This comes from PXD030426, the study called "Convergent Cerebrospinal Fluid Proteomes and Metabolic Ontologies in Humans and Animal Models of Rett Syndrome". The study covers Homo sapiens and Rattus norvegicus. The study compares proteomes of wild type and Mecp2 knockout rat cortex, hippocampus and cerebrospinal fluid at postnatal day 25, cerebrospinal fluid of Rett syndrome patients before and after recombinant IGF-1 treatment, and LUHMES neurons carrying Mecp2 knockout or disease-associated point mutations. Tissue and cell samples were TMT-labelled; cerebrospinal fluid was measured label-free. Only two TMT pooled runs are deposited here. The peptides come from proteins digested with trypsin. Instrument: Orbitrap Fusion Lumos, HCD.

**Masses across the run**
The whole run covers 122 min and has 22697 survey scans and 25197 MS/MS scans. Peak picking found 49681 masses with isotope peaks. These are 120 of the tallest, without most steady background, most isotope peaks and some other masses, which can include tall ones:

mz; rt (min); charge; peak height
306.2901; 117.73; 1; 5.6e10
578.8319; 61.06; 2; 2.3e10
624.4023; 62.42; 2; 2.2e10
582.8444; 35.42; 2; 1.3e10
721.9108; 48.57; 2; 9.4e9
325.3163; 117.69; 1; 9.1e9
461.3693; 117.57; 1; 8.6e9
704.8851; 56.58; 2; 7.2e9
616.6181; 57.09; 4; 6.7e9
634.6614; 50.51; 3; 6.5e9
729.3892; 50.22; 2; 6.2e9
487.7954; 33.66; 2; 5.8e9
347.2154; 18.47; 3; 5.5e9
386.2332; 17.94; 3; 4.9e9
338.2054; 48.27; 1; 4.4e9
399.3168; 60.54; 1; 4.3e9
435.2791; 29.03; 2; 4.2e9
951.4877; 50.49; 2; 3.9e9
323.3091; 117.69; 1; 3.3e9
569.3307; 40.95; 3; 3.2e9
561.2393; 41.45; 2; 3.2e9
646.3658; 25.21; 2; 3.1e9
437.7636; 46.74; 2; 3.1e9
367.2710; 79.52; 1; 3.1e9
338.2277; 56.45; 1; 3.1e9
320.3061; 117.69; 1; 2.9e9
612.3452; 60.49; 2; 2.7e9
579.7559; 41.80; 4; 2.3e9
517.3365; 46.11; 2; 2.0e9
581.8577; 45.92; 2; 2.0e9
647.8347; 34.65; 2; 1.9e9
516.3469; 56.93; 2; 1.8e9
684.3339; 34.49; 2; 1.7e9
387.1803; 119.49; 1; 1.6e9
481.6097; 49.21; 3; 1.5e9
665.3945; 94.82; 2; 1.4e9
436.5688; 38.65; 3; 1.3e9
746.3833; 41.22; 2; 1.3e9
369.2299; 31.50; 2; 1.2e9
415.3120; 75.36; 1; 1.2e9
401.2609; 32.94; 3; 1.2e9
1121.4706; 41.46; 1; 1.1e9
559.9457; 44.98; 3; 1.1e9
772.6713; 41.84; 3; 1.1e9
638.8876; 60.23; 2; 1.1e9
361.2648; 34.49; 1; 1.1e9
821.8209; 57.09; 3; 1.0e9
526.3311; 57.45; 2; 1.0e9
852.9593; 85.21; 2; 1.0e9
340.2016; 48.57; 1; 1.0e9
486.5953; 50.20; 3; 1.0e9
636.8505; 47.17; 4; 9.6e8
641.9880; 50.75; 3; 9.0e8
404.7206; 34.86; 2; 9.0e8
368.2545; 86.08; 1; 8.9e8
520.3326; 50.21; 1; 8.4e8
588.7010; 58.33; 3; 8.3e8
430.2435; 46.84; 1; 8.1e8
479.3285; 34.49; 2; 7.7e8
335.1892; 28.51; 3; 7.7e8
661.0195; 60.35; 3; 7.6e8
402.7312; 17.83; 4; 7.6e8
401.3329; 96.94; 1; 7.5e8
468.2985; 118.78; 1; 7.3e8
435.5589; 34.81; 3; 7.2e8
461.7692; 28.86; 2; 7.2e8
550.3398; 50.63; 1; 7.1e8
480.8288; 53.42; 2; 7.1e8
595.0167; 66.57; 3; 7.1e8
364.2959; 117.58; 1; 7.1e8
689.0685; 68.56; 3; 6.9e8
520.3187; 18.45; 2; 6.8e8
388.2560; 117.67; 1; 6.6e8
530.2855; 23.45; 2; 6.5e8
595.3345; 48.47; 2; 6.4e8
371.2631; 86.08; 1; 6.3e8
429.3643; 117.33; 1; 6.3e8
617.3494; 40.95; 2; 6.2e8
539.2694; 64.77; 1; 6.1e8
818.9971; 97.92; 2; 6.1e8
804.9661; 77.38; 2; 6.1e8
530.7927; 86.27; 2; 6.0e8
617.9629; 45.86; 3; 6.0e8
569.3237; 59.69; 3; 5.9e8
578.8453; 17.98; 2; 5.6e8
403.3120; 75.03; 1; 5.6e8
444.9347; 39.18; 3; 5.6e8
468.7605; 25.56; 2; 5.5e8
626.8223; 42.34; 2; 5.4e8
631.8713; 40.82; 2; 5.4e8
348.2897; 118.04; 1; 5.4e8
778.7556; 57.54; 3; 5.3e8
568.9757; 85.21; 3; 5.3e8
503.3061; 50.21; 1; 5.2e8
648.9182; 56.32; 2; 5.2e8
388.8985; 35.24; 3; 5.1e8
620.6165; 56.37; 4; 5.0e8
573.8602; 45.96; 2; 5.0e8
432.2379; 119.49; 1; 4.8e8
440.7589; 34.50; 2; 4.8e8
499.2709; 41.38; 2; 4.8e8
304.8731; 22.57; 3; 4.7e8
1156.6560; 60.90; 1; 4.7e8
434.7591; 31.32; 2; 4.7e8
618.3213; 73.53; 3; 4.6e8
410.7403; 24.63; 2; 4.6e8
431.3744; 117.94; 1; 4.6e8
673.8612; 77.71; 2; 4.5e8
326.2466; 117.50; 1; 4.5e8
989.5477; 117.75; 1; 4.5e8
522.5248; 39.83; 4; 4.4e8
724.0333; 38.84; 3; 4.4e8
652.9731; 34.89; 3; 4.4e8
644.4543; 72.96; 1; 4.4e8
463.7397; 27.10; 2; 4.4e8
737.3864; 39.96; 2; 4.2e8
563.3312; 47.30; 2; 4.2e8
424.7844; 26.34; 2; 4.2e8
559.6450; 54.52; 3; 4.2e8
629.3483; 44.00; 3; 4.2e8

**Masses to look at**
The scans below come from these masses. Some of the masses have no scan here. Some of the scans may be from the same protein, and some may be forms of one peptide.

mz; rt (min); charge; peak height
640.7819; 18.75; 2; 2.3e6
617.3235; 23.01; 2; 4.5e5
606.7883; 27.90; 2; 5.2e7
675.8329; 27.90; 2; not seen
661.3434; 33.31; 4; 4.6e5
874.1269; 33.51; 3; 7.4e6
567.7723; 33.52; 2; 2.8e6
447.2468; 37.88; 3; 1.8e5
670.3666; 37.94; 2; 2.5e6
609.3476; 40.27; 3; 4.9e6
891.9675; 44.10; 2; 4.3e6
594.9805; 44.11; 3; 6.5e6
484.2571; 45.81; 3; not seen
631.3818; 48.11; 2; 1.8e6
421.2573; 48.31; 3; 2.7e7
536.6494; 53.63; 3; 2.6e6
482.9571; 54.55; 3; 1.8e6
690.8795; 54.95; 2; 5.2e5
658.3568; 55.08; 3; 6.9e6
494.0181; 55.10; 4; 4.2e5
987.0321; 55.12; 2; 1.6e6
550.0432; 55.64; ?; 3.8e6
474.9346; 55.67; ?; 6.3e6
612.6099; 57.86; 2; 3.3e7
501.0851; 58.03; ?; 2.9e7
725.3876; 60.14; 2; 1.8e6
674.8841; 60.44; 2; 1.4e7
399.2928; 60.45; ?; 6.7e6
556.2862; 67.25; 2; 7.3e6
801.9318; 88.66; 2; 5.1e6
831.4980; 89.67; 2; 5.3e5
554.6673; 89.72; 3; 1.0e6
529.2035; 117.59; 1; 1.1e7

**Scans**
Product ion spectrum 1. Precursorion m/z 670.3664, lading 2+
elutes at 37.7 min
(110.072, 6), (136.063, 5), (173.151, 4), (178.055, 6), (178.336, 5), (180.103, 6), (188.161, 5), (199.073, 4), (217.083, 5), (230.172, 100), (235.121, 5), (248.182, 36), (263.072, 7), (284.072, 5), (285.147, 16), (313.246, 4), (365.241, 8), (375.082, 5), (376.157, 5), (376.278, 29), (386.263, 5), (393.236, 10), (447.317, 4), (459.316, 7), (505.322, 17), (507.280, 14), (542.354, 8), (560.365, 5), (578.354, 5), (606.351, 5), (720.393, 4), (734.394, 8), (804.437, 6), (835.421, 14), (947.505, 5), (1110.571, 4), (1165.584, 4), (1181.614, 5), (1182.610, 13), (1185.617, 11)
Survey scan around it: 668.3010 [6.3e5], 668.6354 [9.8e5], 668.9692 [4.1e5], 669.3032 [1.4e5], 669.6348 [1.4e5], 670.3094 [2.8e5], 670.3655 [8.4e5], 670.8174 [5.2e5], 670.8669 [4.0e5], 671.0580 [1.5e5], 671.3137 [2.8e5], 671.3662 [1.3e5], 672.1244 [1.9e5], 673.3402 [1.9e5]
Fragment annotation:
376.278,y1
505.322,y2
734.394,y4
947.505,y6
393.236,b1
507.280,b2
606.351,b3
720.393,b4
835.421,b5
365.241,a1
578.354,a3
230.172,tag ion
Top hit: [+229.1629]-YNVNDEK[+229.1629]
P(correct): 99%

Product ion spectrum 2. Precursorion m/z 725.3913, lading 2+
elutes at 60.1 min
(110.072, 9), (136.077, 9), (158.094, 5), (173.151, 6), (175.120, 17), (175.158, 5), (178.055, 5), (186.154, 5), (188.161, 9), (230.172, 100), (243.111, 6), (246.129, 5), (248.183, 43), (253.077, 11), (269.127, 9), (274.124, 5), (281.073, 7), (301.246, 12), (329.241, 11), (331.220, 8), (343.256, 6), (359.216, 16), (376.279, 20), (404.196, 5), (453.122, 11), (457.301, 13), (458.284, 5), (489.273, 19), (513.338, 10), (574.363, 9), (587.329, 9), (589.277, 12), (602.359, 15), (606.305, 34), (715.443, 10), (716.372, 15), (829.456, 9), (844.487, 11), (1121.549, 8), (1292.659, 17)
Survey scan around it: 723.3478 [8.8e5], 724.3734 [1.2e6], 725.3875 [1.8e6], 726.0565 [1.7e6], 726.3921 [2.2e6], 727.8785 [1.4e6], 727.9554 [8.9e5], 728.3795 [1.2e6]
Fragment annotation:
175.120,y1
606.305,y5
1121.549,y9
329.241,b1
489.273,b2
602.359,b3
715.443,b4
844.487,b5
158.094,y1-NH3
589.277,y5-NH3
301.246,a1
574.363,a3
269.127,internal PGN
136.077,imm. Y
230.172,tag ion
Top hit: [+229.1629]-VC[+57.0215]IIEPGNYR
P(correct): 99%

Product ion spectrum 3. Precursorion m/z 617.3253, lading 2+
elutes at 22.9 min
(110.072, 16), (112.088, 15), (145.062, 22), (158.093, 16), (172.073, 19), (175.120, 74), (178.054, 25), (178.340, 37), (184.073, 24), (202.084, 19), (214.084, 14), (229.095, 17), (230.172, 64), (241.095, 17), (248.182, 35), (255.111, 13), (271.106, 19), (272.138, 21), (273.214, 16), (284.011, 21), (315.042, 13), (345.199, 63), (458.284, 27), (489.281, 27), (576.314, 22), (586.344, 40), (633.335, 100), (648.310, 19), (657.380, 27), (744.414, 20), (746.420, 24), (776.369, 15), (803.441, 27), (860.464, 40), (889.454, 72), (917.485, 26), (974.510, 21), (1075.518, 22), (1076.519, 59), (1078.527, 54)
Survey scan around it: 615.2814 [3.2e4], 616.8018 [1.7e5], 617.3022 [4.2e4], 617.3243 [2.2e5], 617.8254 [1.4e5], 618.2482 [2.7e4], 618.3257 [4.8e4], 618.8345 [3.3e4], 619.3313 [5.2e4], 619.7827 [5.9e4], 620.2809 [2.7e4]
Fragment annotation:
175.120,y1
648.310,y7
776.369,y8
889.454,y9
345.199,b1
458.284,b2
586.344,b3
657.380,b4
744.414,b5
158.093,y1-NH3
272.138,y2-NH3
184.073,internal SGG-H2O
202.084,internal SGG
229.095,internal GGN
112.088,imm. R-NH3
230.172,tag ion
Top hit: [+229.1629]-DLQASSGGNR
P(correct): 99%

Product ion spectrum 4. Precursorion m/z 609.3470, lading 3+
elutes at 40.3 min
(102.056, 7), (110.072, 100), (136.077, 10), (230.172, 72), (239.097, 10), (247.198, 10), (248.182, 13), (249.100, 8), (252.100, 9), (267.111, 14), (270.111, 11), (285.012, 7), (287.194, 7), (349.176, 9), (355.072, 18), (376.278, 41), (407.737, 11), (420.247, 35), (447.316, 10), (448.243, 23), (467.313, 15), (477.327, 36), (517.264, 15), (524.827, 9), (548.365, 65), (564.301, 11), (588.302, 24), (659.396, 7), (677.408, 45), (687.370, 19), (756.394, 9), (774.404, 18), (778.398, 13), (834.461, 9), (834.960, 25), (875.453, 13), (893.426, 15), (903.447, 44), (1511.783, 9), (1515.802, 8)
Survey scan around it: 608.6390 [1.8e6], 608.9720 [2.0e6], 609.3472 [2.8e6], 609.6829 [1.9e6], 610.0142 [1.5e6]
Fragment annotation:
376.278,y1
447.316,y2
467.313,y4(2+)
524.827,y5(2+)
287.194,b1
564.301,b3
778.398,b5
893.426,b6
102.056,imm. E
136.077,imm. Y
230.172,tag ion
Top hit: [+229.1629]-GYNVN[+0.9840]DEK[+229.1629]AK[+229.1629]
P(correct): 98%

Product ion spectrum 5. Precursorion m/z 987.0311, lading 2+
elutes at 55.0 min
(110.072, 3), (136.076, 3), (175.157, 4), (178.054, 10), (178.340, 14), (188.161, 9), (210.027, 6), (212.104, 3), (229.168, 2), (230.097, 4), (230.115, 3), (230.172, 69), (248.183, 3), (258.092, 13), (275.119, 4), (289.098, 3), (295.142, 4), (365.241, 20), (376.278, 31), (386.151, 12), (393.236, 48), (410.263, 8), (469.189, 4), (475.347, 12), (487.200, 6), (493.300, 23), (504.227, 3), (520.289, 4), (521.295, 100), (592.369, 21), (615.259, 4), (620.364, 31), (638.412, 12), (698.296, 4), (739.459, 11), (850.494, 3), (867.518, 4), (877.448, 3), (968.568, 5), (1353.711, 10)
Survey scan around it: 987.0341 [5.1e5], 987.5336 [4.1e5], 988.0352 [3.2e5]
Fragment annotation:
376.278,y1
475.347,y2
638.412,y3
739.459,y4
867.518,y5
968.568,y6
1353.711,y9
393.236,b1
521.295,b2
620.364,b3
877.448,b5
850.494,y5-NH3
365.241,a1
493.300,a2
592.369,a3
212.104,internal QT-H2O
230.097,internal PC[+57.0215]-CO
230.115,internal QT
258.092,internal PC[+57.0215]
289.098,internal C[+57.0215]Q
386.151,internal PC[+57.0215]Q
487.200,internal PC[+57.0215]QT
615.259,internal PC[+57.0215]QTQ
136.076,imm. Y
230.172,tag ion
Top hit: [+229.1629]-YQVPC[+57.0215]QTQTYVK[+229.1629]
P(correct): 99%

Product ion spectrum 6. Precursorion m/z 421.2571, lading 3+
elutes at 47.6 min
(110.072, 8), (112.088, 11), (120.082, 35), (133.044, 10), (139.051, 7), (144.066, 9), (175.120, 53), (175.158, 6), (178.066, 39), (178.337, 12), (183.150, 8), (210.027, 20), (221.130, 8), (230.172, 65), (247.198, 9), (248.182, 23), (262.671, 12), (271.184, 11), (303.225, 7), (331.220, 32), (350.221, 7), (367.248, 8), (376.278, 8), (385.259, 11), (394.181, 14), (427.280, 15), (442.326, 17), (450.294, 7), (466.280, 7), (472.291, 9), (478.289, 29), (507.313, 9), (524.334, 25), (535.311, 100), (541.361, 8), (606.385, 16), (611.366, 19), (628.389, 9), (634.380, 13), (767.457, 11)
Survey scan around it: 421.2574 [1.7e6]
Fragment annotation:
175.120,y1
541.361,y4
271.184,y4(2+)
628.389,y5
466.280,y8(2+)
331.220,b1
478.289,b2
535.311,b3
634.380,b4
427.280,y3-NH3
524.334,y4-NH3
262.671,y4-NH3(2+)
611.366,y5-NH3
767.457,y7-NH3
303.225,a1
450.294,a2
507.313,a3
606.385,a4
367.248,internal PLR
112.088,imm. R-NH3
120.082,imm. F
230.172,tag ion
Top hit: [+229.1629]-TFGVSPLRR
P(correct): 99%

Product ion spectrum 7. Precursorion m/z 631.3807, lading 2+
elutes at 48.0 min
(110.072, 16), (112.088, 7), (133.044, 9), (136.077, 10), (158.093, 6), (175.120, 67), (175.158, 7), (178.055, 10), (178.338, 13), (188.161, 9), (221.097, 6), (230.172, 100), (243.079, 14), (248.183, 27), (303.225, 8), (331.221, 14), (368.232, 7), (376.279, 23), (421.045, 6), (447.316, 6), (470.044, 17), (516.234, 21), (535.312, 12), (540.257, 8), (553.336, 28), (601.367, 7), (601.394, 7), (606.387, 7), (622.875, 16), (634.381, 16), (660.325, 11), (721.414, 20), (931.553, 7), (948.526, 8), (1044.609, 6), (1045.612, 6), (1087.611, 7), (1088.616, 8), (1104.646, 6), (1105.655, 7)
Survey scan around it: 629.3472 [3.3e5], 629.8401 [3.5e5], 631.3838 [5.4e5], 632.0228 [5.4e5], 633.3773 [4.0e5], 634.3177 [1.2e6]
The same neutral mass as scan 6, at another charge and at about the same time. Recurring here: that scan's b1, b3, b4 and y1.
Fragment annotation:
175.120,y1
331.221,b1
535.312,b3
634.381,b4
721.414,b5
931.553,b7
158.093,y1-NH3
303.225,a1
606.387,a4
622.875,precursor-NH3(2+)
112.088,imm. R-NH3
230.172,tag ion
Top hit: [+229.1629]-TFGVSPLRR
P(correct): 99%

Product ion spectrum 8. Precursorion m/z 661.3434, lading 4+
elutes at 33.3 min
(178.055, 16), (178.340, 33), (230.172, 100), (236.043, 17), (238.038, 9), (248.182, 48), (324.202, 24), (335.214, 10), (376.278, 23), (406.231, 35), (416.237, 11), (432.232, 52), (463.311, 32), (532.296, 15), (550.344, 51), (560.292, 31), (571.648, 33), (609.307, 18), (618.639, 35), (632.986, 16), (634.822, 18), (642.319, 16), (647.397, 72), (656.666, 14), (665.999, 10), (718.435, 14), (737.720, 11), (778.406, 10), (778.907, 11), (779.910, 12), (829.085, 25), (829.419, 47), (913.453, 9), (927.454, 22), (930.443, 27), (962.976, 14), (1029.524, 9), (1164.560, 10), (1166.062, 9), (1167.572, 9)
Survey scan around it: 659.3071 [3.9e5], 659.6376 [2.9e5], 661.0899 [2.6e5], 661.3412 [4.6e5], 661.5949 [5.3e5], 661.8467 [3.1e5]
Fragment annotation:
376.278,y1
463.311,y2
550.344,y3
647.397,y4
324.202,y4(2+)
718.435,y5
634.822,y11(2+)
571.648,y13(3+)
737.720,y19(3+)
432.232,b2
560.292,b4
930.443,b8
927.454,b15(2+)
962.976,b16(2+)
532.296,a4
230.172,tag ion
Top hit: [+229.1629]-SDGAPASDSK[+229.1629]PGSSEAAPSSK[+229.1629] + a sodium ion in place of a proton (+21.982 Da) (site open)
P(correct): 90%

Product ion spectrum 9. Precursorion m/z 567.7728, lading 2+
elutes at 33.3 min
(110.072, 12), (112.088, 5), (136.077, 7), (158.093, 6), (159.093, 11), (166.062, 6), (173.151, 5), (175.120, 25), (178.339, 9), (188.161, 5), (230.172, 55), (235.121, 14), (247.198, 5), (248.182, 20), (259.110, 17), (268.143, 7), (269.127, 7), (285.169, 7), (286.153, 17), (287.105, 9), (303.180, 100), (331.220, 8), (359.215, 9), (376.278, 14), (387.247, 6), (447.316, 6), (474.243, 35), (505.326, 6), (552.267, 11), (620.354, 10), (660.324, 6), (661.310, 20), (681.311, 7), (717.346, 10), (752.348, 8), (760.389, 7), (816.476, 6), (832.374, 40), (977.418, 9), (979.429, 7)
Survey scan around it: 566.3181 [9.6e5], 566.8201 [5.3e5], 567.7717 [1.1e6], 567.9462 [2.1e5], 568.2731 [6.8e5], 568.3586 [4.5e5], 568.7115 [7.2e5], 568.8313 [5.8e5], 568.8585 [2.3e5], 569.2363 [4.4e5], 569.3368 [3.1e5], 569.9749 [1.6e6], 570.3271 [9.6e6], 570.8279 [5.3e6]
Fragment annotation:
175.120,y1
303.180,y2
661.310,y5
359.215,b1
474.243,b2
660.324,b3
717.346,b4
832.374,b5
158.093,y1-NH3
285.169,y2-H2O
286.153,y2-NH3
331.220,a1
112.088,imm. R-NH3
159.093,imm. W
230.172,tag ion
Top hit: [+229.1629]-EDWGDQR
P(correct): 99%

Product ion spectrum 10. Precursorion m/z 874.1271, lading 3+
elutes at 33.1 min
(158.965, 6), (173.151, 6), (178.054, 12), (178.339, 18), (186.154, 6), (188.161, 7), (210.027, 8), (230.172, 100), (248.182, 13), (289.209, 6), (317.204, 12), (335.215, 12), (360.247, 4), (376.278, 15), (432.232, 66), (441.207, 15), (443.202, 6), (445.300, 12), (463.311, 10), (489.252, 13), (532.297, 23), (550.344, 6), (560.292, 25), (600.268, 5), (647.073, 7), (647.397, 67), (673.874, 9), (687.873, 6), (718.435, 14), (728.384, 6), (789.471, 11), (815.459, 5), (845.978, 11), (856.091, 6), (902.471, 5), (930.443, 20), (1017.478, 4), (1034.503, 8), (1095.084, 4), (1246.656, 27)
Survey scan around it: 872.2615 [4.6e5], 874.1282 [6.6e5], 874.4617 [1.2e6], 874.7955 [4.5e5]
Against scan 8, the neutral mass is about 21.99 Da lighter. Shared peaks include that scan's b2, b4, b8, y1, y2, y3, y4 and y5.
Fragment annotation:
376.278,y1
463.311,y2
550.344,y3
647.397,y4
718.435,y5
789.471,y6
1246.656,y11
845.978,y13(2+)
1095.084,y19(2+)
317.204,b1
432.232,b2
489.252,b3
560.292,b4
728.384,b6
930.443,b8
1017.478,b9
687.873,b10(2+)
445.300,y2-H2O
289.209,a1
532.297,a4
230.172,tag ion
Top hit: [+229.1629]-SDGAPASDSK[+229.1629]PGSSEAAPSSK[+229.1629]
P(correct): 99%

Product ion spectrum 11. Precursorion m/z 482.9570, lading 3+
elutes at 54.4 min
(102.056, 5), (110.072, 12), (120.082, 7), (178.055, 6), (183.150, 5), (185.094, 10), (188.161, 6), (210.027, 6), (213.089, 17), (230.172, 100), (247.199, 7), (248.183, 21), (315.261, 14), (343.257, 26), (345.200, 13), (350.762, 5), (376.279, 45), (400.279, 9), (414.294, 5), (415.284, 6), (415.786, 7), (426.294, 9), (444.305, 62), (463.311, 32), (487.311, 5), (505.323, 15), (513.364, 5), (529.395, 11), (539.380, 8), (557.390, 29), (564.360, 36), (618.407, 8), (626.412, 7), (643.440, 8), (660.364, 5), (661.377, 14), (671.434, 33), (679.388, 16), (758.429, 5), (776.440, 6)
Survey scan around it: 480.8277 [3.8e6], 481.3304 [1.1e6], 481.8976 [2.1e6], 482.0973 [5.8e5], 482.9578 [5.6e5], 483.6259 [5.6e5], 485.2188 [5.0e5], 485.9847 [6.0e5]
Fragment annotation:
376.279,y1
463.311,y2
564.360,y3
679.388,y4
776.440,y5
343.257,b1
444.305,b2
557.390,b3
671.434,b4
661.377,y4-H2O
758.429,y5-H2O
426.294,b2-H2O
539.380,b3-H2O
315.261,a1
529.395,a3
643.440,a4
185.094,internal PD-CO
213.089,internal PD
230.172,tag ion
Top hit: [+229.1629]-ITINPDTSK[+229.1629]
P(correct): 99%

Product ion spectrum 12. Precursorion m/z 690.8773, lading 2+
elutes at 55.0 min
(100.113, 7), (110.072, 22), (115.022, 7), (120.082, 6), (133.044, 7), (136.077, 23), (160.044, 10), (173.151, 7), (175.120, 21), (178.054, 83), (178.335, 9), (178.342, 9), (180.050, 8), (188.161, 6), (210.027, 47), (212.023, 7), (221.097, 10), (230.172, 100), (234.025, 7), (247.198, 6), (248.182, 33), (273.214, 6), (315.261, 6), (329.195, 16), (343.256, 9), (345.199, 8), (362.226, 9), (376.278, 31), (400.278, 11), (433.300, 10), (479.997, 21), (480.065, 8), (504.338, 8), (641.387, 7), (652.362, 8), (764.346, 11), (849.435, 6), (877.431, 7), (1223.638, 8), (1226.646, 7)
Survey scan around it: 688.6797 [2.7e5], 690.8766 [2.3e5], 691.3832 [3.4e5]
Fragment annotation:
376.278,y1
433.300,y2
504.338,y3
345.199,b1
764.346,b4
877.431,b5
849.435,a5
230.172,tag ion
Top hit: [+229.1629]-DW[+31.9898]SNLAGK[+229.1629]
P(correct): 40%

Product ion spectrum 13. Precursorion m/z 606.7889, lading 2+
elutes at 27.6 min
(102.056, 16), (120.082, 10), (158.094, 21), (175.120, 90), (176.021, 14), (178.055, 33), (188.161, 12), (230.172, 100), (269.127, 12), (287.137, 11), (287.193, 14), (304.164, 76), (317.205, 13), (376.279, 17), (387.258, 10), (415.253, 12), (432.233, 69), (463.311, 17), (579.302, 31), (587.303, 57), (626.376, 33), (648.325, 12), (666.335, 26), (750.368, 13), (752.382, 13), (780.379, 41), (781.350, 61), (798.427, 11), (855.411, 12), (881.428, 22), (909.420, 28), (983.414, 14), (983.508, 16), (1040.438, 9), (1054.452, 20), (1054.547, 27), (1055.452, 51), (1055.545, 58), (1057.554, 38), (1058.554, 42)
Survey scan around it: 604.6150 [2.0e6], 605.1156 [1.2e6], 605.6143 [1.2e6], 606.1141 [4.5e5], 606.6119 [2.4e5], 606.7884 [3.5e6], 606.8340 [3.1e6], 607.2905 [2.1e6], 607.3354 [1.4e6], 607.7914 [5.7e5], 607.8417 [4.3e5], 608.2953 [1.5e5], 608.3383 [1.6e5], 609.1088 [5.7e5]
Fragment annotation:
175.120,y1
304.164,y2
781.350,y6
317.205,b1
432.233,b2
579.302,b3
666.335,b4
780.379,b5
909.420,b6
158.094,y1-NH3
287.137,y2-NH3
648.325,b4-H2O
752.382,a5
881.428,a6
102.056,imm. E
120.082,imm. F
230.172,tag ion
Top hit: [+229.1629]-SDFSNEER
P(correct): 99%

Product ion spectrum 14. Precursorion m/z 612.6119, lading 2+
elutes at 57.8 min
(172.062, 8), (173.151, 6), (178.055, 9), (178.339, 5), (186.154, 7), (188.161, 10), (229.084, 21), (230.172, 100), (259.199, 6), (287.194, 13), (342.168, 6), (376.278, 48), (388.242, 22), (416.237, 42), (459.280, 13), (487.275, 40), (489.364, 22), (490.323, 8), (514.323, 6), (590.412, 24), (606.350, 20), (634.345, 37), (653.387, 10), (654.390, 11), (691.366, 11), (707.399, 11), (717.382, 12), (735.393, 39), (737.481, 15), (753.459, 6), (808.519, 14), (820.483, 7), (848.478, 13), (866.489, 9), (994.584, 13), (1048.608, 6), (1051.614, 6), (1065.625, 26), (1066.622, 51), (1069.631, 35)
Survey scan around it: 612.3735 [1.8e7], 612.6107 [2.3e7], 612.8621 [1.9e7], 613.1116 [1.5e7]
Fragment annotation: -
Top hit: no peptide assigned

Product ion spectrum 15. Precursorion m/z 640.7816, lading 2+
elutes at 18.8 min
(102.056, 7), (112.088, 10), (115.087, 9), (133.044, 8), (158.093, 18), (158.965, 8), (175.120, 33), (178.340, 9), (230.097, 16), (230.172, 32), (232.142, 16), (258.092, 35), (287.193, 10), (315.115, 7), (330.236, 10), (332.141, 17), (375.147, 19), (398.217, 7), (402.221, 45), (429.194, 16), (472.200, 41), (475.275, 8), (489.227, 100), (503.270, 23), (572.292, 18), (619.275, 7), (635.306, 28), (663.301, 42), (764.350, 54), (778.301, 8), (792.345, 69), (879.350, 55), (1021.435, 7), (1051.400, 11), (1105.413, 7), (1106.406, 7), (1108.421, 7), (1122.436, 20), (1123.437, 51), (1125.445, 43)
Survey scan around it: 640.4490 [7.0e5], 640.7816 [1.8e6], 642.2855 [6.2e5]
Fragment annotation:
175.120,y1
232.142,y2
489.227,y4
778.301,y6
879.350,y7
287.193,b1
402.221,b2
503.270,b3
663.301,b4
792.345,b5
158.093,y1-NH3
375.147,y3-NH3
472.200,y4-NH3
475.275,a3
635.306,a4
764.350,a5
230.097,internal PC[+57.0215]-CO
258.092,internal PC[+57.0215]
315.115,internal PC[+57.0215]G
102.056,imm. E
112.088,imm. R-NH3
133.044,imm. C(cam)
230.172,tag ion
Top hit: [+229.1629]-GDTC[+57.0215]EPC[+57.0215]GR
P(correct): 99%

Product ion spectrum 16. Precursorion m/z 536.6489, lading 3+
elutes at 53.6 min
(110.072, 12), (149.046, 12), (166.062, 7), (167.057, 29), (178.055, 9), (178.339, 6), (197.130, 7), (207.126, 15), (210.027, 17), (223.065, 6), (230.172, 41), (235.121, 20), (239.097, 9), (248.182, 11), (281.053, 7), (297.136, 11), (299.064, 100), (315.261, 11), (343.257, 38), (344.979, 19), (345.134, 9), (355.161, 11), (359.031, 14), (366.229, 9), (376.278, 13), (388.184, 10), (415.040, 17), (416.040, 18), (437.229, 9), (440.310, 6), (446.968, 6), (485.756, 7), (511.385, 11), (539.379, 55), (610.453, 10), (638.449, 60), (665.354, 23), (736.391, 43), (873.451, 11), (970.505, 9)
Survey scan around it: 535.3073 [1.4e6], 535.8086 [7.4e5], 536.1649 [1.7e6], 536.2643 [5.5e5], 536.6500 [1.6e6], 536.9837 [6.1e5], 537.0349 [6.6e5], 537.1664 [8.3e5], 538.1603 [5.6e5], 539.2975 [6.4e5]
Fragment annotation:
376.278,y1
665.354,y3
736.391,y4
873.451,y5
437.229,y5(2+)
970.505,y6
485.756,y6(2+)
343.257,b1
440.310,b2
539.379,b3
638.449,b4
315.261,a1
511.385,a3
610.453,a4
197.130,internal PV
207.126,internal PH-CO
235.121,internal PH
110.072,imm. H
230.172,tag ion
Top hit: [+229.1629]-LPVVPHAEC[+57.0215]K[+229.1629]
P(correct): 99%

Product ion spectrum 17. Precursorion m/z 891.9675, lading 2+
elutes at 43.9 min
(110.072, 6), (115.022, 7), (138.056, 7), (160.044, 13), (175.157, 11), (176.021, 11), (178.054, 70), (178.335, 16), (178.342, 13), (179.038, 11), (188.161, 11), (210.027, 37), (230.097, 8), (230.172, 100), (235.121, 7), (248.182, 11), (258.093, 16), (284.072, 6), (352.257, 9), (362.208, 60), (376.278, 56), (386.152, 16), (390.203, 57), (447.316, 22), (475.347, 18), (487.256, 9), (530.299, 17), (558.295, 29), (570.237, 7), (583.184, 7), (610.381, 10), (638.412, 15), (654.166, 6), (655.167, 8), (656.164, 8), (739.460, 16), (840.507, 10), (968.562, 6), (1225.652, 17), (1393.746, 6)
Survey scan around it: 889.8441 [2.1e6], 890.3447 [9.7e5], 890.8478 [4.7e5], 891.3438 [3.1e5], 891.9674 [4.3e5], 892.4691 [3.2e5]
Fragment annotation:
376.278,y1
475.347,y2
638.412,y3
739.460,y4
840.507,y5
968.562,y6
1225.652,y8
1393.746,y10
390.203,b1
487.256,b2
558.295,b3
362.208,a1
530.299,a3
230.097,internal PC[+57.0215]-CO
258.093,internal PC[+57.0215]
386.152,internal PC[+57.0215]Q
230.172,tag ion
Top hit: [+229.1629]-C[+57.0215]PAPC[+57.0215]QTTYVK[+229.1629]
P(correct): 99%

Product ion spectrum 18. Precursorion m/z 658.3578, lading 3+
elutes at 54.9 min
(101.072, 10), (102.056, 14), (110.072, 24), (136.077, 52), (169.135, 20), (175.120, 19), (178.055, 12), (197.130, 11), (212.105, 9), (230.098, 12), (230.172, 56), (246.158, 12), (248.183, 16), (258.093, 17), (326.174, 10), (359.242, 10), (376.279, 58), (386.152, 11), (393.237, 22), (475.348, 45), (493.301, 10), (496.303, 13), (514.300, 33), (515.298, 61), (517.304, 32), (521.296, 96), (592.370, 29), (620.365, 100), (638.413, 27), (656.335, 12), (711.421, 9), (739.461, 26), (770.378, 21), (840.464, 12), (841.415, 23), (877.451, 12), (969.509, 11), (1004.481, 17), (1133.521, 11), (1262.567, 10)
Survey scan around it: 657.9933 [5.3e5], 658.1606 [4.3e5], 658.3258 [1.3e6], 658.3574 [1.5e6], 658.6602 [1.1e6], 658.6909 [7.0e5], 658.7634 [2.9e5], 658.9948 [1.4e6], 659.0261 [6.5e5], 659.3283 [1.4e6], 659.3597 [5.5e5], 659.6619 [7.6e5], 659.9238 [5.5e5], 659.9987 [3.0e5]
The same neutral mass as scan 5, at another charge and at about the same time. Recurring here: that scan's b1, b2, b3, b5, y1, y2, y3 and y4.
Fragment annotation:
376.279,y1
475.348,y2
638.413,y3
739.461,y4
393.237,b1
521.296,b2
620.365,b3
877.451,b5
493.301,a2
592.370,a3
169.135,internal VP-CO
197.130,internal VP
230.098,internal PC[+57.0215]-CO
258.093,internal PC[+57.0215]
386.152,internal PC[+57.0215]Q
101.072,imm. Q
136.077,imm. Y
230.172,tag ion
Top hit: [+229.1629]-YQVPC[+57.0215]QTQTYVK[+229.1629]
P(correct): 99%

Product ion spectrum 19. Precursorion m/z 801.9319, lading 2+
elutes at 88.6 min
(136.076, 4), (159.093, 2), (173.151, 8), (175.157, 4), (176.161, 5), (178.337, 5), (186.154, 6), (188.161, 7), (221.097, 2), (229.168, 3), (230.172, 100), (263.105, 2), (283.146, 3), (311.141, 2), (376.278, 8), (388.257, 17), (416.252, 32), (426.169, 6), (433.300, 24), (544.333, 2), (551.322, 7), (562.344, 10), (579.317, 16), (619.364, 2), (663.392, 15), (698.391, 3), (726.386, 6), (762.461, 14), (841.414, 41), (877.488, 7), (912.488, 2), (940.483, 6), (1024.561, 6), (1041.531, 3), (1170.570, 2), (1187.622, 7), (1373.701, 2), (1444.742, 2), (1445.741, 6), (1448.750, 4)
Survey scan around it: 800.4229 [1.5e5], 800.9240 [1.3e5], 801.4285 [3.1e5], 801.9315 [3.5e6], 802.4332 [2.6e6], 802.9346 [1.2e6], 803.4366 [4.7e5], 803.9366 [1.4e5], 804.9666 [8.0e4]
Fragment annotation:
376.278,y1
433.300,y2
562.344,y3
663.392,y4
762.461,y5
877.488,y6
1024.561,y7
1187.622,y8
416.252,b1
579.317,b2
726.386,b3
841.414,b4
940.483,b5
1041.531,b6
1170.570,b7
544.333,y3-H2O
388.257,a1
551.322,a2
698.391,a3
912.488,a5
263.105,internal FD
283.146,internal YF-CO
311.141,internal YF
426.169,internal YFD
136.076,imm. Y
159.093,imm. W
230.172,tag ion
Top hit: [+229.1629]-WYFDVTEGK[+229.1629]
P(correct): 99%

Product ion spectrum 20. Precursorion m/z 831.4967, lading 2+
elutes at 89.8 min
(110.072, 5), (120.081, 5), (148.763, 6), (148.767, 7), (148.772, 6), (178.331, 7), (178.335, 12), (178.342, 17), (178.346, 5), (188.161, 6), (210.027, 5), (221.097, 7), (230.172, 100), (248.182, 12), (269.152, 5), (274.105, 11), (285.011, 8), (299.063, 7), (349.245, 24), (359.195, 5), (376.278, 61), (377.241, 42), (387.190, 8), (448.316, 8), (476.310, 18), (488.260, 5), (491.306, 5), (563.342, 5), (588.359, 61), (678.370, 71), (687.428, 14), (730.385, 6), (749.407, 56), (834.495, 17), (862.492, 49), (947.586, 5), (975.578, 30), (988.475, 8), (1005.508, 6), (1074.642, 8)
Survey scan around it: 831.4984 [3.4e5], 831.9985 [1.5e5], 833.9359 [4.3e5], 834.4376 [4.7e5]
Fragment annotation:
376.278,y1
491.306,y2
588.359,y3
687.428,y4
377.241,b1
476.310,b2
563.342,b3
678.370,b4
749.407,b5
862.492,b6
975.578,b7
1074.642,b8
349.245,a1
448.316,a2
834.495,a6
947.586,a7
274.105,internal SDA
387.190,internal SDAL
120.081,imm. F
230.172,tag ion
Top hit: [+229.1629]-FVSDALLVPDK[+229.1629]
P(correct): 99%

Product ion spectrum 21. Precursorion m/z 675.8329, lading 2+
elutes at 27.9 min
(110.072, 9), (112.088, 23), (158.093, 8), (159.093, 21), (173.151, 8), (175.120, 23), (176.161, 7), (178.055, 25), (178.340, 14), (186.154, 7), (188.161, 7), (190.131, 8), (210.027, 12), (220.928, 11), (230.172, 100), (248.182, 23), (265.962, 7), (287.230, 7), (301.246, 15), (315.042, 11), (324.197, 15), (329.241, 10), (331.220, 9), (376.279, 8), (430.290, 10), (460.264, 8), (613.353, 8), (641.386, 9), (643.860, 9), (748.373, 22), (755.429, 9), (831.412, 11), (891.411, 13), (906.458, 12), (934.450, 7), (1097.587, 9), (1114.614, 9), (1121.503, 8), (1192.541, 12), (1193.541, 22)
Fragment annotation:
175.120,y1
891.411,y8
331.220,b1
460.264,b2
748.373,b6
934.450,b7
158.093,y1-NH3
906.458,a7
112.088,imm. R-NH3
159.093,imm. W
230.172,tag ion
Top hit: [+229.1629]-TESSGGWQNR
P(correct): 99%

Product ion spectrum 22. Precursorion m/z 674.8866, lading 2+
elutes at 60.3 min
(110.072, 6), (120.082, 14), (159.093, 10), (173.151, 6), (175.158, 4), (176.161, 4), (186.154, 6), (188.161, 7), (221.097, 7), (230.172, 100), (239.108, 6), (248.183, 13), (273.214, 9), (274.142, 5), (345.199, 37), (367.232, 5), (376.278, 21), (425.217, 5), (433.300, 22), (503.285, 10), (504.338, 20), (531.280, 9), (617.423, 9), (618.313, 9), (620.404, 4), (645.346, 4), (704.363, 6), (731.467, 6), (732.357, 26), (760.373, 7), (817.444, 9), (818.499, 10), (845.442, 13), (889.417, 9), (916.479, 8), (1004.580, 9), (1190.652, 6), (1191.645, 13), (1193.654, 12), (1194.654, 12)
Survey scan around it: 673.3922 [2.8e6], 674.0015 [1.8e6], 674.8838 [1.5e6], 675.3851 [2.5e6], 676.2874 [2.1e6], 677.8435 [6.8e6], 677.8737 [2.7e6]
Fragment annotation:
376.278,y1
433.300,y2
504.338,y3
617.423,y4
731.467,y5
818.499,y6
1004.580,y7
345.199,b1
531.280,b2
618.313,b3
732.357,b4
845.442,b5
916.479,b6
503.285,a2
704.363,a4
817.444,a5
159.093,imm. W
230.172,tag ion
Top hit: [+229.1629]-DWSNLAGK[+229.1629]
P(correct): 99%

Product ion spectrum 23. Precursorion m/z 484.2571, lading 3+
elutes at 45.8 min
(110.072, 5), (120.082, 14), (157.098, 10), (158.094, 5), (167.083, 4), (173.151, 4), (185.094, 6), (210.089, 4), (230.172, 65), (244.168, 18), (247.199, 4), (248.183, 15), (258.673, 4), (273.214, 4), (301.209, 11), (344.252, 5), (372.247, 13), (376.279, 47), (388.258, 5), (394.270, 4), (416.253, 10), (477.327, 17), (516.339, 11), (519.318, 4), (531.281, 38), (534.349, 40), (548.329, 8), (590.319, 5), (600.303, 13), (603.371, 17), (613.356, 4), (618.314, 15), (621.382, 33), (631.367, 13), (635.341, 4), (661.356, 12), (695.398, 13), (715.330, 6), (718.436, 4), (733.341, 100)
Fragment annotation:
376.279,y1
477.327,y2
534.349,y3
621.382,y4
718.436,y5
416.253,b1
531.281,b2
618.314,b3
733.341,b4
516.339,y3-H2O
258.673,y3-H2O(2+)
603.371,y4-H2O
600.303,b3-H2O
715.330,b4-H2O
388.258,a1
590.319,a3
157.098,internal PS-CO
167.083,internal PS-H2O
185.094,internal PS
230.172,tag ion
Top hit: [+229.1629]-WDSDPSGTK[+229.1629]
P(correct): 99%

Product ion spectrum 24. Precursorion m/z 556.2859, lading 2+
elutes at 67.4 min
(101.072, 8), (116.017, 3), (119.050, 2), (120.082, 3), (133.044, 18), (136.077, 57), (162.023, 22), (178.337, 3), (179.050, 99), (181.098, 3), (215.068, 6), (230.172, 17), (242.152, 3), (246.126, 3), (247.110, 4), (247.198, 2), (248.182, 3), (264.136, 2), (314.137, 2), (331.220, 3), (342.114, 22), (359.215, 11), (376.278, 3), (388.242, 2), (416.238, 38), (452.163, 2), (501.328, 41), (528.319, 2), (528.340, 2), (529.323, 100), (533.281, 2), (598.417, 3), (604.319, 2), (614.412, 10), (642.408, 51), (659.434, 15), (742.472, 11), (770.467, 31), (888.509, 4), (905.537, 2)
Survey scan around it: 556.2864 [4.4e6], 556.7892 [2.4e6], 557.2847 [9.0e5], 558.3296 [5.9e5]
Fragment annotation:
179.050,y1
342.114,y2
359.215,b1
416.238,b2
529.323,b3
642.408,b4
770.467,b5
452.163,y3-H2O
331.220,a1
388.242,a2
501.328,a3
614.412,a4
742.472,a5
242.152,internal LQ
101.072,imm. Q
133.044,imm. C(cam)
136.077,imm. Y
230.172,tag ion
Top hit: [+229.1629]-EGILQYC[+57.0215]
P(correct): 98%

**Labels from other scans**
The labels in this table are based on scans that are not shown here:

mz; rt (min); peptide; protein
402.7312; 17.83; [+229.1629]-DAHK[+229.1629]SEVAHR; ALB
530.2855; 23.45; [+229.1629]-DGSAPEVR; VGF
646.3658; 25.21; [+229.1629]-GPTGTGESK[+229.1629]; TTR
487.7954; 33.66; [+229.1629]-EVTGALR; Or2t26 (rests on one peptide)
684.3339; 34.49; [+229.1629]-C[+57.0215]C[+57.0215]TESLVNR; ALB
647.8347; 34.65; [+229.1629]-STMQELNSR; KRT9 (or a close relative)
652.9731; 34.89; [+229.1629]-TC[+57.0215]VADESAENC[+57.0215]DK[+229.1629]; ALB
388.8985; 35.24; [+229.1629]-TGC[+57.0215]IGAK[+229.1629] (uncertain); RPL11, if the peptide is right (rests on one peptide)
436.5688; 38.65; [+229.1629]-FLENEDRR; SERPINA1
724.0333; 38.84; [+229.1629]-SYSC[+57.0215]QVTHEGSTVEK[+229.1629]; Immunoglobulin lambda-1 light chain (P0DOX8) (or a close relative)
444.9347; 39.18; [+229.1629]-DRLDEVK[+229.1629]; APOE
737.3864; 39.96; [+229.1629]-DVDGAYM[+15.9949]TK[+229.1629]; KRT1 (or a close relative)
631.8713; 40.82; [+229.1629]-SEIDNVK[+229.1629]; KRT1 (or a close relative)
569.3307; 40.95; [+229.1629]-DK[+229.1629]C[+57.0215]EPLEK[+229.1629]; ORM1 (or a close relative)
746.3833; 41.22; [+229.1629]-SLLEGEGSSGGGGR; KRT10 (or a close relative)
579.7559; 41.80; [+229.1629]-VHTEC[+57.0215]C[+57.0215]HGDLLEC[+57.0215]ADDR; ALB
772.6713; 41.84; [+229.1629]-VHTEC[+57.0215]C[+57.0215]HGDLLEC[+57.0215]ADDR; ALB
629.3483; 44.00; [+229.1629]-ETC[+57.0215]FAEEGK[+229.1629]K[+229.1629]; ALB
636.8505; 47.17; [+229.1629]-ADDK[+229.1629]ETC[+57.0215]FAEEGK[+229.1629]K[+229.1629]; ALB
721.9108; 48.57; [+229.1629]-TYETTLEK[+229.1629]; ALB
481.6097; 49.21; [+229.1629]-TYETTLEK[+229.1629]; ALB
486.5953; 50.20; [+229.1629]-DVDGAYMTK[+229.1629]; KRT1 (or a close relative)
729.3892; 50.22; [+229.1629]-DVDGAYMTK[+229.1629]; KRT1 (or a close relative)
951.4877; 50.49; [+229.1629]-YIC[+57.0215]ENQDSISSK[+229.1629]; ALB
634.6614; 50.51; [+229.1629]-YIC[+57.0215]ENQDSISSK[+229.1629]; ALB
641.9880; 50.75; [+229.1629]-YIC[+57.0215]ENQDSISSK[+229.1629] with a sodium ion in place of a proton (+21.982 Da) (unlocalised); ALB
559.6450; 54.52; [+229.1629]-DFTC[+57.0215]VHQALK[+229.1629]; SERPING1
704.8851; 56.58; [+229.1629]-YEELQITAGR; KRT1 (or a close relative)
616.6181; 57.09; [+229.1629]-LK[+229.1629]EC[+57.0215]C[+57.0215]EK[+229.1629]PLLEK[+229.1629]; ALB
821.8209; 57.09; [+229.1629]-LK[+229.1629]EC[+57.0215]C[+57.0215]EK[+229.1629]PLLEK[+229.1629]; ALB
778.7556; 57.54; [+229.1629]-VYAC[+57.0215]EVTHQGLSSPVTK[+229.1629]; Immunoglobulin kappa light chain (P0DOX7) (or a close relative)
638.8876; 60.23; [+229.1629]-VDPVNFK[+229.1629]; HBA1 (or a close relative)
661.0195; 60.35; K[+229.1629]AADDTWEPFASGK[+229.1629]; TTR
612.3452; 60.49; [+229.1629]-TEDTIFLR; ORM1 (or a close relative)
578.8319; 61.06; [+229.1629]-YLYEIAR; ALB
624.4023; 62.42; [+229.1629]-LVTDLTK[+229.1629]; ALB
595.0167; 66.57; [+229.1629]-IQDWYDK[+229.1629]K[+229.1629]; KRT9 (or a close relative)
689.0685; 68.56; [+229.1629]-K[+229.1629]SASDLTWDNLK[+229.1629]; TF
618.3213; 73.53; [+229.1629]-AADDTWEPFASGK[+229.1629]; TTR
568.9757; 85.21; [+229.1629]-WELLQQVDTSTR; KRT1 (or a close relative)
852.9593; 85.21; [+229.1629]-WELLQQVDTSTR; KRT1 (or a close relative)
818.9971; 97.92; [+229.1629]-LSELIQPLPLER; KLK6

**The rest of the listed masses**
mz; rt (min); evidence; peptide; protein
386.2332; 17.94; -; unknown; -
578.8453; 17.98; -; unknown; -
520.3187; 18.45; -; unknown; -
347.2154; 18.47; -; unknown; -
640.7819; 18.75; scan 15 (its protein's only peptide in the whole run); [+229.1629]-GDTC[+57.0215]EPC[+57.0215]GR; EPHA7 (rests on one peptide)
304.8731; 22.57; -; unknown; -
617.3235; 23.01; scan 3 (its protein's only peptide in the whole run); [+229.1629]-DLQASSGGNR; SULF1 (rests on one peptide)
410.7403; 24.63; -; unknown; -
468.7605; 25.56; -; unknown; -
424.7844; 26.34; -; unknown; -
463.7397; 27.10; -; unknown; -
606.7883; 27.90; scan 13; [+229.1629]-SDFSNEER; MASP1 (or a close relative)
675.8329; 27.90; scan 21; [+229.1629]-TESSGGWQNR; MRC2
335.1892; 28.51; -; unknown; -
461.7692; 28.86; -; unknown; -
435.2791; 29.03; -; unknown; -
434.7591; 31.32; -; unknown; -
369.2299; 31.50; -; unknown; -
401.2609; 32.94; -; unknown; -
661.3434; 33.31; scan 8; [+229.1629]-SDGAPASDSK[+229.1629]PGSSEAAPSSK[+229.1629] with a sodium ion in place of a proton (+21.982 Da); the site is not settled; BASP1
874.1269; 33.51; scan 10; [+229.1629]-SDGAPASDSK[+229.1629]PGSSEAAPSSK[+229.1629]; BASP1
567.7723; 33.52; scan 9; [+229.1629]-EDWGDQR; MRC2
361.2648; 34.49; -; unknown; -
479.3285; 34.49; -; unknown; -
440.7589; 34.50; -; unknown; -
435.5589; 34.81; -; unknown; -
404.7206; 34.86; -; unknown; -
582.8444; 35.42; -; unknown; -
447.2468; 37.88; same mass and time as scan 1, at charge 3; [+229.1629]-YNVNDEK[+229.1629]; BASP1
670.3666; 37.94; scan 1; [+229.1629]-YNVNDEK[+229.1629]; BASP1
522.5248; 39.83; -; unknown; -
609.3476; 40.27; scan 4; [+229.1629]-GYNVN[+0.9840]DEK[+229.1629]AK[+229.1629]; BASP1
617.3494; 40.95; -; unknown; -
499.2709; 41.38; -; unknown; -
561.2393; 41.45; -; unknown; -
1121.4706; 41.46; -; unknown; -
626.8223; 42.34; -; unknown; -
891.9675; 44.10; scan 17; [+229.1629]-C[+57.0215]PAPC[+57.0215]QTTYVK[+229.1629]; KPLCE
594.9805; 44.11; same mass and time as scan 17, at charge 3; [+229.1629]-C[+57.0215]PAPC[+57.0215]QTTYVK[+229.1629]; KPLCE
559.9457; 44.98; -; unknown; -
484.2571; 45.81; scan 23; [+229.1629]-WDSDPSGTK[+229.1629]; APP
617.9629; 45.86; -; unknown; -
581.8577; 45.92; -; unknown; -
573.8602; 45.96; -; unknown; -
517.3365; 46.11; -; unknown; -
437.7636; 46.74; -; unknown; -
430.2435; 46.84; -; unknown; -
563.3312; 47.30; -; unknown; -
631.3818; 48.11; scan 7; [+229.1629]-TFGVSPLRR; KPLCE
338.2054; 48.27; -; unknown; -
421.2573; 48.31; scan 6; [+229.1629]-TFGVSPLRR; KPLCE
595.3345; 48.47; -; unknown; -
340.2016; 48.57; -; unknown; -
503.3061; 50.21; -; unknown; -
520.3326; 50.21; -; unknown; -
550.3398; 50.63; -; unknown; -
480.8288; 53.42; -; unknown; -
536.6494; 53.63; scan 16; [+229.1629]-LPVVPHAEC[+57.0215]K[+229.1629]; MASP1
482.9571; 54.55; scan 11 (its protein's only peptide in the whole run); [+229.1629]-ITINPDTSK[+229.1629]; IGHV6-1 (rests on one peptide)
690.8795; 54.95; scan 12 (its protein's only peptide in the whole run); [+229.1629]-DW[+31.9898]SNLAGK[+229.1629] (only a guess); PODXL2, if the peptide is right (rests on one peptide)
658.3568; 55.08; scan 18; [+229.1629]-YQVPC[+57.0215]QTQTYVK[+229.1629]; KPLCE
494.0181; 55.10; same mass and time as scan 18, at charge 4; [+229.1629]-YQVPC[+57.0215]QTQTYVK[+229.1629]; KPLCE
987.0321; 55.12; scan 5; [+229.1629]-YQVPC[+57.0215]QTQTYVK[+229.1629]; KPLCE
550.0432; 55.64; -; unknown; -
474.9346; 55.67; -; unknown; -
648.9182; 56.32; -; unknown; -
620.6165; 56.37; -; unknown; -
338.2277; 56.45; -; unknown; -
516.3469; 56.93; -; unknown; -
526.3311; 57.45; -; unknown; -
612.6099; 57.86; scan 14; unknown; -
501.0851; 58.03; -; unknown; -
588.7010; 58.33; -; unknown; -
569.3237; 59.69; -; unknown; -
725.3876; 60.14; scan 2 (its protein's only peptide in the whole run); [+229.1629]-VC[+57.0215]IIEPGNYR; SDR9C7 (rests on one peptide)
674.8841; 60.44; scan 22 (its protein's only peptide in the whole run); [+229.1629]-DWSNLAGK[+229.1629]; PODXL2 (rests on one peptide)
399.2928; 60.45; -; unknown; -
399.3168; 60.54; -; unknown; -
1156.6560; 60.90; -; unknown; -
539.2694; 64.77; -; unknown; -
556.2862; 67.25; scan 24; [+229.1629]-EGILQYC[+57.0215]; APP
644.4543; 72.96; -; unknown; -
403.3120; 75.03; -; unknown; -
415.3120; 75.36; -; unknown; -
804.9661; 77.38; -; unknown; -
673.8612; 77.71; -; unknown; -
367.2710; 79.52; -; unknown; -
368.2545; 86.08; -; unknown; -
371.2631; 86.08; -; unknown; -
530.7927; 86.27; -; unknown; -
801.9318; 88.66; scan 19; [+229.1629]-WYFDVTEGK[+229.1629]; APP
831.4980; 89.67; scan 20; [+229.1629]-FVSDALLVPDK[+229.1629]; APP
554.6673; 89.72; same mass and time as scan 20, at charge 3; [+229.1629]-FVSDALLVPDK[+229.1629]; APP
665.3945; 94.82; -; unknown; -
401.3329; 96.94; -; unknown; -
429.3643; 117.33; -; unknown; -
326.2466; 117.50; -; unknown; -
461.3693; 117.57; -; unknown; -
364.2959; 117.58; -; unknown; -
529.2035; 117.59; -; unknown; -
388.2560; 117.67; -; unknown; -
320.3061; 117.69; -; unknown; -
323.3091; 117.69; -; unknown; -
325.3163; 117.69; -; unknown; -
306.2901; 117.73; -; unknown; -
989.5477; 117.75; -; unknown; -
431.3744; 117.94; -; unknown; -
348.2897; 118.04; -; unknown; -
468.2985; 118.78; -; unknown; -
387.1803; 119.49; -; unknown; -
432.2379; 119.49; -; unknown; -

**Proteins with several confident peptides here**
- Scans 1, 4, 8 and 10: 3 peptides of Brain acid soluble protein 1 (BASP1, P80723, Homo sapiens). These scans cover residues 11-20 and 164-184 of its 227 residues.
- Scans 5, 6, 7, 17 and 18: 3 peptides of Protein KPLCE (KPLCE, Q5T750, Homo sapiens). These scans cover residues 58-69, 91-101 and 177-185 of its 250 residues.
- Scans 9 and 21: 2 peptides of C-type mannose receptor 2 (MRC2, Q9UBG0, Homo sapiens). These scans cover residues 340-349 and 935-941 of its 1479 residues.
- Scans 13 and 16: 2 peptides of Isoform 2 of Mannan-binding lectin serine protease 1 (MASP1, P48740-2, Homo sapiens). These scans cover residues 120-127 and 622-631 of its 728 residues. 1 of the peptides could also come from a close relative.
- Scans 19, 20, 23 and 24: 4 peptides of Amyloid-beta precursor protein (APP, P05067, Homo sapiens). These scans cover residues 52-60, 67-73, 122-132 and 307-315 of its 770 residues.